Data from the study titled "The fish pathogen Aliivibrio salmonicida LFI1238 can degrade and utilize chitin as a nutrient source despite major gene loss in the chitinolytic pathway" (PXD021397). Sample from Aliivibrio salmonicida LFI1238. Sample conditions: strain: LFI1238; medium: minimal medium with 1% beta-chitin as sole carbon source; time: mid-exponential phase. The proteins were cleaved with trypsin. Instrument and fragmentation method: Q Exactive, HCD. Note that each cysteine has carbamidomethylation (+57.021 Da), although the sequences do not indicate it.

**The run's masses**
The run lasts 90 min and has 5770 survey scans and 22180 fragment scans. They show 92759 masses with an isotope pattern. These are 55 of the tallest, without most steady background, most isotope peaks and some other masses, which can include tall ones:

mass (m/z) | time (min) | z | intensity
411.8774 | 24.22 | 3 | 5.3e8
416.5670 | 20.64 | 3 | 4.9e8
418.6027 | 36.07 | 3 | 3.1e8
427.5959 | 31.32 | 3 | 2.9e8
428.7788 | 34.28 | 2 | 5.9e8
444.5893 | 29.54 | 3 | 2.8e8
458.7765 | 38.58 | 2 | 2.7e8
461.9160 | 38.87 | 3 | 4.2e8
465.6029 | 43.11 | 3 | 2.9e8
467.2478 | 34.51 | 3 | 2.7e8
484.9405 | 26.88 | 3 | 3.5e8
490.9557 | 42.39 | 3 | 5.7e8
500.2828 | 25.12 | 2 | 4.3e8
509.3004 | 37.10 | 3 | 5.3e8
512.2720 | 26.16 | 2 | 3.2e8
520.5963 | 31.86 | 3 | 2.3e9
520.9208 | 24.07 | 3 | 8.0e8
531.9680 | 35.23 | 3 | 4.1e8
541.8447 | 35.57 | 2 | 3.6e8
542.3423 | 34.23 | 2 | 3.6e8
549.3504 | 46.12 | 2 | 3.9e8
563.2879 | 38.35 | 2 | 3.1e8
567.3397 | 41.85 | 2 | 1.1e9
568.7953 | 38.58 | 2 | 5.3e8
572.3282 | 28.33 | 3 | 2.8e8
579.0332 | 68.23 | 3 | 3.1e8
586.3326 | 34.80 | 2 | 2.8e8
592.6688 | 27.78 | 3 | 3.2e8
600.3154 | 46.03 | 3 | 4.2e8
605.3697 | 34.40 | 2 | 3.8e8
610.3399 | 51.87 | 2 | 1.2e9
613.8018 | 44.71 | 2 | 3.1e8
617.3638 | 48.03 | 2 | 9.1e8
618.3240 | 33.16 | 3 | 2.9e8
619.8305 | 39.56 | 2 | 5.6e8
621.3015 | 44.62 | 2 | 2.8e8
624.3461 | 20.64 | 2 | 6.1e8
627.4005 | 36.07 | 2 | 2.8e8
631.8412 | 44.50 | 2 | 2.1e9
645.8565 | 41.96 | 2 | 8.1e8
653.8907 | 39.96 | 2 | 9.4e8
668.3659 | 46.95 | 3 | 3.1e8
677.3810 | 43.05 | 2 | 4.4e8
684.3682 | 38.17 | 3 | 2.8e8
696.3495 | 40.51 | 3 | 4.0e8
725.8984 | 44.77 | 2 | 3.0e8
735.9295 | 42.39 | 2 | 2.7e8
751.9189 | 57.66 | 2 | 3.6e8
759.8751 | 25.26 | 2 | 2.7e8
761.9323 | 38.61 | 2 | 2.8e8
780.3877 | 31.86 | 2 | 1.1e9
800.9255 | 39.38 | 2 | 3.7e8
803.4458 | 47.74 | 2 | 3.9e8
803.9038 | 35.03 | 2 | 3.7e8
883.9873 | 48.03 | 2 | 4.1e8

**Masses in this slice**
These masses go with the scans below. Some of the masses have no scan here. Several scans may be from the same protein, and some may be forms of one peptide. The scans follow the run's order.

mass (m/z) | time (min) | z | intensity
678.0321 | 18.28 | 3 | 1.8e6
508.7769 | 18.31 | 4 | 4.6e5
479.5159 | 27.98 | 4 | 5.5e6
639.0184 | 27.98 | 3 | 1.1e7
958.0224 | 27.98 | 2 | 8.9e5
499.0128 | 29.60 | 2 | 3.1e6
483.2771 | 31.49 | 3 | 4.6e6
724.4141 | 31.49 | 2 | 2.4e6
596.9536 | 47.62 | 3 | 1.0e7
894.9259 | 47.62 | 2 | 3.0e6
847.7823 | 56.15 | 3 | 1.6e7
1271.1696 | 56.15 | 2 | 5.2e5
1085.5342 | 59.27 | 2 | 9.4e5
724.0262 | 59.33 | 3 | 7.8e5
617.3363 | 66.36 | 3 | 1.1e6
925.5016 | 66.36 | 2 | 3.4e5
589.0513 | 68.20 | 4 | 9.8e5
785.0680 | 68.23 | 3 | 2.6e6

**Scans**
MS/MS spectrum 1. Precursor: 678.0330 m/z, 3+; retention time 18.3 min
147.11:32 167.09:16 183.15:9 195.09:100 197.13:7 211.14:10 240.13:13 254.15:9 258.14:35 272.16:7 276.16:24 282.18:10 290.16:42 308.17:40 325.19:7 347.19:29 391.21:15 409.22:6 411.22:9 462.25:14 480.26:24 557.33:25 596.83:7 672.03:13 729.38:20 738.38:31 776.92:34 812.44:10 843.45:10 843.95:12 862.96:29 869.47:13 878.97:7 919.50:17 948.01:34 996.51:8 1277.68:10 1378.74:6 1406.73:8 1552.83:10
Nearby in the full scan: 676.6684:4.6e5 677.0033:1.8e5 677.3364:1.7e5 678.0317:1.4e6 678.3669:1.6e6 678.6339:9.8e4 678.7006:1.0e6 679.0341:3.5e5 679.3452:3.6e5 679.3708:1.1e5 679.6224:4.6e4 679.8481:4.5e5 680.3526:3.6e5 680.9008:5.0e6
Matched peaks:
ion	m/z
y1 +K	147.11
y2 +E	276.16
y3 +A	347.19
y5 +PL	557.33
y9	869.47
y15	1552.83
y15^2	776.92
y16^2 +A	812.44
y17^2 +T	862.96
y18^2 +I	919.50
y19^2 +G	948.01
b2 +HG	195.09
b3 +I	308.17
b4 +T	409.22
b5 +A	480.26
b15^2	738.38
b17^2 +PL	843.45
b18^2 +A	878.97
y2-H2O	258.14
b3-H2O	290.16
b4-H2O	391.21
b5-H2O	462.25
b15-H2O^2	729.38
a2	167.09
parent-H2O^3	672.03
int PL-CO	183.15
int PV	197.13
int PL	211.14
int GIT-H2O	254.15
int GIT	272.16
int PLA	282.18
int PLAE	411.22
b17^2 M+1	843.95
Putative peptide: HGITAPVTTREPGGTPLAEK
Certainty: confident, 99%
Protein: Thymidylate kinase (tmk, B6EJ04)

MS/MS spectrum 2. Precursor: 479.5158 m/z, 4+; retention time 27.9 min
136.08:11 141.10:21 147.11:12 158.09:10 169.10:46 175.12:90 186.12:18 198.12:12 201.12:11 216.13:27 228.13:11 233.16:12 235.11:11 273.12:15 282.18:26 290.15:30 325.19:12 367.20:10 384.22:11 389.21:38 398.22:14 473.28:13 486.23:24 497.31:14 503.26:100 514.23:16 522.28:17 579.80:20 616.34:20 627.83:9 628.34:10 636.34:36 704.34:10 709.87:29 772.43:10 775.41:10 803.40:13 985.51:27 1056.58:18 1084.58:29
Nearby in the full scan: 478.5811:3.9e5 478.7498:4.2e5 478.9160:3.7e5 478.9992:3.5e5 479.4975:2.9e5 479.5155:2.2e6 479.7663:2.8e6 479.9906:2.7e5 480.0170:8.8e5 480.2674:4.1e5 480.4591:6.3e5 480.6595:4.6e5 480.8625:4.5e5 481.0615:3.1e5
Matched peaks:
ion	m/z
y1 +R	175.12
y2 +D	290.15
y3 +V	389.21
y4 +N	503.26
y5 +I	616.34
y7 +GV	772.43
y9^2 +RD	522.28
y10^2 +D	579.80
y11^2 +I	636.34
y12^2 +F	709.87
b2 +SK	216.13
b4 +PA	384.22
b5 +I	497.31
y1-NH3	158.09
y2-NH3	273.12
y4-NH3	486.23
y11-NH3^2	627.83
b2-H2O	198.12
b4-NH3	367.20
int PA-CO	141.10
int PA	169.10
int IN	228.13
int PAI	282.18
Putative peptide: SKPAIFIDRDGVINVDR
Certainty: confident, 99%
Protein: D,D-heptose 1,7-bisphosphate phosphatase (gmhB, B6EHZ1)

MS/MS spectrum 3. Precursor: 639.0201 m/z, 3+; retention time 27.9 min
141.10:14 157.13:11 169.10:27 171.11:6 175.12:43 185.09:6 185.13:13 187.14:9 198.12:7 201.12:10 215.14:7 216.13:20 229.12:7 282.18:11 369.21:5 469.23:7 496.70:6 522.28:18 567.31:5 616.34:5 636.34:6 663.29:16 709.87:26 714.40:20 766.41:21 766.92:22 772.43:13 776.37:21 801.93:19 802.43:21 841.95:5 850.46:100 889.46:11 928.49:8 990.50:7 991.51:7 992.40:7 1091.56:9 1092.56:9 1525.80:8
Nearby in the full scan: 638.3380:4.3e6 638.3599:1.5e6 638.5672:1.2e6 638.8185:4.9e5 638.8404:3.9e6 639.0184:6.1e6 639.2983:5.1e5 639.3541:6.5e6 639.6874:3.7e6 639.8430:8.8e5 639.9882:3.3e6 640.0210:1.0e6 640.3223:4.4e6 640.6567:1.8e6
The same neutral mass as scan 2, in a different charge state and at about the same time. Shared peaks include that scan's b2, y1, y5, y7, y9^2, y11^2 and y12^2.
Matched peaks:
ion	m/z
y1 +R	175.12
y5	616.34
y7 +GV	772.43
y9^2 +RD	522.28
y11^2 +ID	636.34
y12^2 +F	709.87
y13^2 +I	766.41
y14^2 +A	801.93
y15^2 +P	850.46
y15^3	567.31
b2 +SK	216.13
y15-NH3^2	841.95
b2-H2O	198.12
int PA-CO	141.10
int AI-CO	157.13
int PA	169.10
int AI	185.13
int ID-CO	201.12
int ID	229.12
int PAI	282.18
y13^2 M+1	766.92
y14^2 M+1	802.43
Putative peptide: SKPAIFIDRDGVINVDR
Certainty: confident, 99%
Protein: D,D-heptose 1,7-bisphosphate phosphatase (gmhB, B6EHZ1)

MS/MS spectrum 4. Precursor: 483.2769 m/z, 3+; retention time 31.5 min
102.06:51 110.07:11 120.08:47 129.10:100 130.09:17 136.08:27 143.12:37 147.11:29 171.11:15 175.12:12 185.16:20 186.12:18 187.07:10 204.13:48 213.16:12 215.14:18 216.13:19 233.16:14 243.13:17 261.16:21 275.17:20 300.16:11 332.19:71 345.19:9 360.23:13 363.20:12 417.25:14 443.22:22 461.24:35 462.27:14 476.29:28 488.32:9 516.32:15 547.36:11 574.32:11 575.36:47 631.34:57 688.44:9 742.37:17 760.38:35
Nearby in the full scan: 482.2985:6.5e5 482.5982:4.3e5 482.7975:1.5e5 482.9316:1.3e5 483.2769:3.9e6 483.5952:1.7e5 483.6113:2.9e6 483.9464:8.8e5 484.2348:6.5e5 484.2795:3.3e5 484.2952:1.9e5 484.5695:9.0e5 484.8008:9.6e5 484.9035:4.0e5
Matched peaks:
ion	m/z
y1 +K	147.11
y2 +G	204.13
y3 +A	275.17
y4 +G	332.19
y5 +E	461.24
y6 +L	574.32
y7 +G	631.34
y8 +E	760.38
b2 +SK	216.13
b3 +F	363.20
b4 +I	476.29
b5 +V	575.36
b6 +I	688.44
y1-H2O	129.10
y1-NH3	130.09
y2-H2O	186.12
y5-H2O	443.22
y8-H2O	742.37
b3-H2O	345.19
a5	547.36
int GL-CO	143.12
int GL	171.11
int IV-CO	185.16
int EG	187.07
int IV	213.16
int IE-CO	215.14
int FI-CO	233.16
int IE	243.13
int FI	261.16
int IEG	300.16
int FIV	360.23
int KFIV	488.32
imm. E	102.06
imm. F	120.08
Putative peptide: SKFIVIEGLEGAGK
Certainty: confident, 99%
Protein: Thymidylate kinase (tmk, B6EJ04)

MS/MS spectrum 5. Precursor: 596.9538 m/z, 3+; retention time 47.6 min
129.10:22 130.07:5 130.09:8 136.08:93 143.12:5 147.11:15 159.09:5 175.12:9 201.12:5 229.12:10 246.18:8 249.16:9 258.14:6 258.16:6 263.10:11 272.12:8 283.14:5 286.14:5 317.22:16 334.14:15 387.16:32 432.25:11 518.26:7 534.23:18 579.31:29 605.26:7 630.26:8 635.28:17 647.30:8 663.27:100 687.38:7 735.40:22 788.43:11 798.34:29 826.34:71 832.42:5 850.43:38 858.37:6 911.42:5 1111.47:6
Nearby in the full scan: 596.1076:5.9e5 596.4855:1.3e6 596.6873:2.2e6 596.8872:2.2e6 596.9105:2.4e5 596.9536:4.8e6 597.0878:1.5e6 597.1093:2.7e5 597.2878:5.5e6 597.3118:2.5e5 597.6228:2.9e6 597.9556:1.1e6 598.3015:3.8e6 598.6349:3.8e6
Matched peaks:
ion	m/z
y1 +K	147.11
y2 +V	246.18
y3 +A	317.22
y4 +D	432.25
y5 +F	579.31
y7 +GV	735.40
y8 +D	850.43
b3 +RDD	387.16
b4 +F	534.23
b5 +E	663.27
b6 +Y	826.34
b9 +IDG	1111.47
y1-H2O	129.10
y1-NH3	130.09
y8-H2O	832.42
a5	635.28
a6	798.34
int ID-CO	201.12
int ID	229.12
int DF	263.10
int DGV	272.12
int IDG	286.14
int FDA	334.14
imm. Y	136.08
Putative peptide: RDDFEYIDGVFDAVK
Certainty: confident, 99%
Protein: D,D-heptose 1,7-bisphosphate phosphatase (gmhB, B6EHZ1)

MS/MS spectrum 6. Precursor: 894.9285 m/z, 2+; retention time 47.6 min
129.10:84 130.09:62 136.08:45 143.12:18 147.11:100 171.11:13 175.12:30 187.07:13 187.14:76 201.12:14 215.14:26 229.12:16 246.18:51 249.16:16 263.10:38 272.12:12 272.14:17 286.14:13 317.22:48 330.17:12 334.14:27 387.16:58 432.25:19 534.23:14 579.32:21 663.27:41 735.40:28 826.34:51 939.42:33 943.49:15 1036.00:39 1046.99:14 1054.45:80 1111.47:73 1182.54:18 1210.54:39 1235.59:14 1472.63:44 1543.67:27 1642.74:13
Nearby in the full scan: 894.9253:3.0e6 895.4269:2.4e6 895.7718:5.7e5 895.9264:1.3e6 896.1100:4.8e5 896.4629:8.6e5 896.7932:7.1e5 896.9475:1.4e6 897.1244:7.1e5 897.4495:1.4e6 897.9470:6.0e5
The same neutral mass as scan 5, at another charge and at about the same time. Shared peaks include that scan's b6, b9, y1, y2, y3, y4, y5 and y7.
Matched peaks:
ion	m/z
y1 +K	147.11
y2 +V	246.18
y3 +A	317.22
y4 +D	432.25
y5 +F	579.32
y7 +GV	735.40
b2 +RD	272.14
b3 +D	387.16
b4 +F	534.23
b5 +E	663.27
b6 +Y	826.34
b7 +I	939.42
b8 +D	1054.45
b9 +G	1111.47
b10 +V	1210.54
b12 +FD	1472.63
b13 +A	1543.67
b14 +V	1642.74
y1-H2O	129.10
y1-NH3	130.09
a10	1182.54
int AV-CO	143.12
int AV	171.11
int DA	187.07
int ID-CO	201.12
int ID	229.12
int DF	263.10
int DGV	272.12
int IDG	286.14
int FDA	334.14
imm. Y	136.08
Putative peptide: RDDFEYIDGVFDAVK
Certainty: confident, 99%
Protein: D,D-heptose 1,7-bisphosphate phosphatase (gmhB, B6EHZ1)

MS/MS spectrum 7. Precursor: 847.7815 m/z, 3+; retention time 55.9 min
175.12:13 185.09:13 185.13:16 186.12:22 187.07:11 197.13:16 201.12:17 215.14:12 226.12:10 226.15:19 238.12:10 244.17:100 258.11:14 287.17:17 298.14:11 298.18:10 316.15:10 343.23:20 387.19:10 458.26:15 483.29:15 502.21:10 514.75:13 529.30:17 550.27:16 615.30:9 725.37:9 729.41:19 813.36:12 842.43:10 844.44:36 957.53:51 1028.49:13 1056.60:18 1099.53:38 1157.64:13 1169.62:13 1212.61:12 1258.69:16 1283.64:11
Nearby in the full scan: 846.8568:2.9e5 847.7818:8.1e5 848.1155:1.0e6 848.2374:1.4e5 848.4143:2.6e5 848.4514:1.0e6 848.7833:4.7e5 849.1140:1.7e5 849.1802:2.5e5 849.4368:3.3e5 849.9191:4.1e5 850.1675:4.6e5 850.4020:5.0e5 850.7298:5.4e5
Matched peaks:
ion	m/z
y2 +PK	244.17
y3 +V	343.23
y4 +D	458.26
y5 +A	529.30
y7 +SI	729.41
y8 +D	844.44
y9 +L	957.53
y10 +V	1056.60
y11 +T	1157.64
y12 +T	1258.69
b3 +TGK	287.17
b5 +PV	483.29
b8 +TEE	842.43
b10 +GE	1028.49
b10^2	514.75
b11 +A	1099.53
b11^2	550.27
b12 +L	1212.61
b13 +A	1283.64
y2-H2O	226.15
int AL	185.13
int GK	186.12
int EG	187.07
int PV	197.13
int VT	201.12
int GEA	258.11
int LDS-H2O	298.14
int PVT	298.18
int LDS	316.15
int DSIA	387.19
Putative peptide: TGKPVTEEGEALATTVLDSIADVPK
Certainty: confident, 99%
Protein: D,D-heptose 1,7-bisphosphate phosphatase (gmhB, B6EHZ1)

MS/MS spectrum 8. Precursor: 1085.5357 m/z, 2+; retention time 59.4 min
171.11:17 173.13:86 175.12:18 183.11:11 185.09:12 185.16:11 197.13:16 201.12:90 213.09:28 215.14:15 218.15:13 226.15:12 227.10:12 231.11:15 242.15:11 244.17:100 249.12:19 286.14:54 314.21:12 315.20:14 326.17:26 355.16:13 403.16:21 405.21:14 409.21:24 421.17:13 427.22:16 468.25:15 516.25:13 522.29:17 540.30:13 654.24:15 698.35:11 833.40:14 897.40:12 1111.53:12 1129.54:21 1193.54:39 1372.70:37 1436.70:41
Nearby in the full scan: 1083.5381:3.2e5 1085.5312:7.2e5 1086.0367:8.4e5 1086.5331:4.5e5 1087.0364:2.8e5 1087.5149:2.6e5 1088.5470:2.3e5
Matched peaks:
ion	m/z
y2 +PK	244.17
y7	897.40
y9 +TI	1111.53
y12 +PDL	1436.70
b2 +TV	201.12
b3 +L	314.21
y2-H2O	226.15
y7-CH4SO	833.40
y12-CH4SO	1372.70
b2-H2O	183.11
b5-H2O	468.25
a2	173.13
int LGD	286.14
int PDL	326.17
int GDFT	421.17
int TPDL	427.22
int PDLTI	540.30
Putative peptide: TVLGDFTPDLTIYM[+15.9949]DIDPK
Certainty: fairly confident, 90%
Protein: Thymidylate kinase (tmk, B6EJ04)

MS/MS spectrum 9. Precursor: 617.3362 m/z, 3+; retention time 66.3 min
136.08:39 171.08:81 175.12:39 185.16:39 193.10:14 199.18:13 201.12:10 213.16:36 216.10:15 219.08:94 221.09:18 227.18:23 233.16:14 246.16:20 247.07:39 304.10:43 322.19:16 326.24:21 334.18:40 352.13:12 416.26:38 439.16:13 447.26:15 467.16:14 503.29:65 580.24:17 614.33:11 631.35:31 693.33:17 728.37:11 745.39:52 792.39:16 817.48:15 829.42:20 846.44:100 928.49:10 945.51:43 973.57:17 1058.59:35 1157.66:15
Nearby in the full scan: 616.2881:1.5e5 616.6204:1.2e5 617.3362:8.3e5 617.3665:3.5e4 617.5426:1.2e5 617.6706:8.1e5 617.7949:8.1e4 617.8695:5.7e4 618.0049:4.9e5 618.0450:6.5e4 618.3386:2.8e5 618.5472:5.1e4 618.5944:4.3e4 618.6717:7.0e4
Matched peaks:
ion	m/z
y1 +R	175.12
y2 +A	246.16
y4 +GI	416.26
y5 +S	503.29
y6 +Q	631.35
y7 +N	745.39
y8 +T	846.44
y9 +V	945.51
y10 +L	1058.59
y11 +V	1157.66
b2 +DM	247.07
b3 +G	304.10
b4 +Y	467.16
b5 +L	580.24
b6 +L	693.33
b7 +V	792.39
y6-NH3	614.33
y7-NH3	728.37
y8-NH3	829.42
y9-NH3	928.49
a2	219.08
a4	439.16
int LV-CO	185.16
int GY-CO	193.10
int LL-CO	199.18
int VT	201.12
int LV	213.16
int TN	216.10
int GY	221.09
int LL	227.18
int LLV	326.24
int GYL	334.18
int MGY	352.13
int GYLL	447.26
imm. Y	136.08
Putative peptide: DMGYLLVLVTNQSGIAR
Certainty: confident, 99%
Protein: D,D-heptose 1,7-bisphosphate phosphatase (gmhB, B6EHZ1)

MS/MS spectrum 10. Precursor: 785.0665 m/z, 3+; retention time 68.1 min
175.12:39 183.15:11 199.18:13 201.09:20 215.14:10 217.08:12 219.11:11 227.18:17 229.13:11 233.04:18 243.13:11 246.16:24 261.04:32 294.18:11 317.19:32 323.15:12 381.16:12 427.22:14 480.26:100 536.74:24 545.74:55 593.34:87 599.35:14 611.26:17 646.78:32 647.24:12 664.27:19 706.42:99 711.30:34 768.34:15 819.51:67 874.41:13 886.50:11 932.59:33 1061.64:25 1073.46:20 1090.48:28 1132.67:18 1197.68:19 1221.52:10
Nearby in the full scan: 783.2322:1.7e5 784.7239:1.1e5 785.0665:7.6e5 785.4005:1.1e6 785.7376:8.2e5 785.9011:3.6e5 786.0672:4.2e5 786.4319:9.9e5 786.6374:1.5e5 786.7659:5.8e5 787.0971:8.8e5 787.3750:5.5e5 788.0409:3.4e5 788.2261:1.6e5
Matched peaks:
ion	m/z
y1 +R	175.12
y2 +A	246.16
y3 +A	317.19
y4 +Y	480.26
y5 +L	593.34
y6 +L	706.42
y7 +L	819.51
y8 +L	932.59
y9 +E	1061.64
y10 +A	1132.67
b3 +QGH	323.15
b6 +PDE	664.27
b7^2 +P	381.16
b8 +L	874.41
b10 +TD	1090.48
b10^2	545.74
b11 +M	1221.52
b11^2	611.26
b12^2 +A	646.78
b13^2 +E	711.30
y2-NH3	229.13
b6-NH3	647.24
b10-NH3	1073.46
b10-H2O^2	536.74
int LL-CO	199.18
int AE	201.09
int LT	215.14
int TD	217.08
int LL	227.18
int EL	243.13
int PLTD	427.22
Putative peptide: QGHPDEPLTDMAELLLLYAAR
Certainty: confident, 99%
Protein: Thymidylate kinase (tmk, B6EJ04)

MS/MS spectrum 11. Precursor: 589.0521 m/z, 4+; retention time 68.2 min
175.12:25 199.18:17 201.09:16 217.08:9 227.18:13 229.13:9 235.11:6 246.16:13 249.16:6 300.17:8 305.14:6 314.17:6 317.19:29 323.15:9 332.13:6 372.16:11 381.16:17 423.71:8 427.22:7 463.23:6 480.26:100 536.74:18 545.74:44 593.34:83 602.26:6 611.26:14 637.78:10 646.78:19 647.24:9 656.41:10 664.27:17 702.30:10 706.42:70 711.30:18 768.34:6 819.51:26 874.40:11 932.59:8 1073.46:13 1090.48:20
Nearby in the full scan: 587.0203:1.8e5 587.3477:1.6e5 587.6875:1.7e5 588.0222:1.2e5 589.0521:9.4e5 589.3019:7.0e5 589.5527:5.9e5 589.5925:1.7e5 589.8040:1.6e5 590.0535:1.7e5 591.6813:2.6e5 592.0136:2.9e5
Same neutral mass as scan 10, in a different charge state and at about the same time. The peaks in common include that scan's y1, y2, y3, y4, y5, y6, y7 and y8.
Matched peaks:
ion	m/z
y1 +R	175.12
y2 +A	246.16
y3 +A	317.19
y4 +Y	480.26
y5 +L	593.34
y6 +L	706.42
y7 +L	819.51
y8 +L	932.59
b3 +QGH	323.15
b6 +PDE	664.27
b7^2 +P	381.16
b8 +L	874.40
b10 +TD	1090.48
b10^2	545.74
b11^2 +M	611.26
b12^2 +A	646.78
b13^2 +E	711.30
y2-NH3	229.13
y3-NH3	300.17
y4-NH3	463.23
b3-H2O	305.14
b6-NH3	647.24
b7-H2O^2	372.16
b10-NH3	1073.46
b10-H2O^2	536.74
b11-H2O^2	602.26
b12-H2O^2	637.78
b13-H2O^2	702.30
int LL-CO	199.18
int AE	201.09
int TD	217.08
int LL	227.18
int YA	235.11
int AEL	314.17
int MAE	332.13
int PLTD	427.22
Putative peptide: QGHPDEPLTDMAELLLLYAAR
Certainty: confident, 99%
Protein: Thymidylate kinase (tmk, B6EJ04)

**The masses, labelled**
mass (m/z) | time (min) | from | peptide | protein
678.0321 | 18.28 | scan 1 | HGITAPVTTREPGGTPLAEK | tmk
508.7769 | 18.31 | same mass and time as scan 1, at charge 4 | HGITAPVTTREPGGTPLAEK | tmk
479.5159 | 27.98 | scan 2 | SKPAIFIDRDGVINVDR | gmhB
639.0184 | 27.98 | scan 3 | SKPAIFIDRDGVINVDR | gmhB
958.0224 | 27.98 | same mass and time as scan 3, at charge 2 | SKPAIFIDRDGVINVDR | gmhB
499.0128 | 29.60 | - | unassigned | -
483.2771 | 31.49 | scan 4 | SKFIVIEGLEGAGK | tmk
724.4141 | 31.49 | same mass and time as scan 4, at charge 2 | SKFIVIEGLEGAGK | tmk
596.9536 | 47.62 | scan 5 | RDDFEYIDGVFDAVK | gmhB
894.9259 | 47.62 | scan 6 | RDDFEYIDGVFDAVK | gmhB
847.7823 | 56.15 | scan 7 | TGKPVTEEGEALATTVLDSIADVPK | gmhB
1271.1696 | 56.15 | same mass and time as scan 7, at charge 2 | TGKPVTEEGEALATTVLDSIADVPK | gmhB
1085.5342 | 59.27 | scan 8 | TVLGDFTPDLTIYM[+15.9949]DIDPK | tmk
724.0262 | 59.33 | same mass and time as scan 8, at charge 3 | TVLGDFTPDLTIYM[+15.9949]DIDPK | tmk
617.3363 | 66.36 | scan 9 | DMGYLLVLVTNQSGIAR | gmhB
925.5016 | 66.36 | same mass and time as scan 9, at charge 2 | DMGYLLVLVTNQSGIAR | gmhB
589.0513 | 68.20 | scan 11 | QGHPDEPLTDMAELLLLYAAR | tmk
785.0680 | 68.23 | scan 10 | QGHPDEPLTDMAELLLLYAAR | tmk

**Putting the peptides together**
- Scans 1, 4, 8, 10 and 11: 4 peptides of Thymidylate kinase (tmk, B6EJ04). These scans cover residues 2-15, 29-48, 55-75 and 123-141 of its 210 residues.
- Scans 2, 3, 5, 6, 7 and 9: 4 peptides of D,D-heptose 1,7-bisphosphate phosphatase (gmhB, B6EHZ1). These scans cover residues 2-18, 24-38, 42-58 and 155-179 of its 183 residues.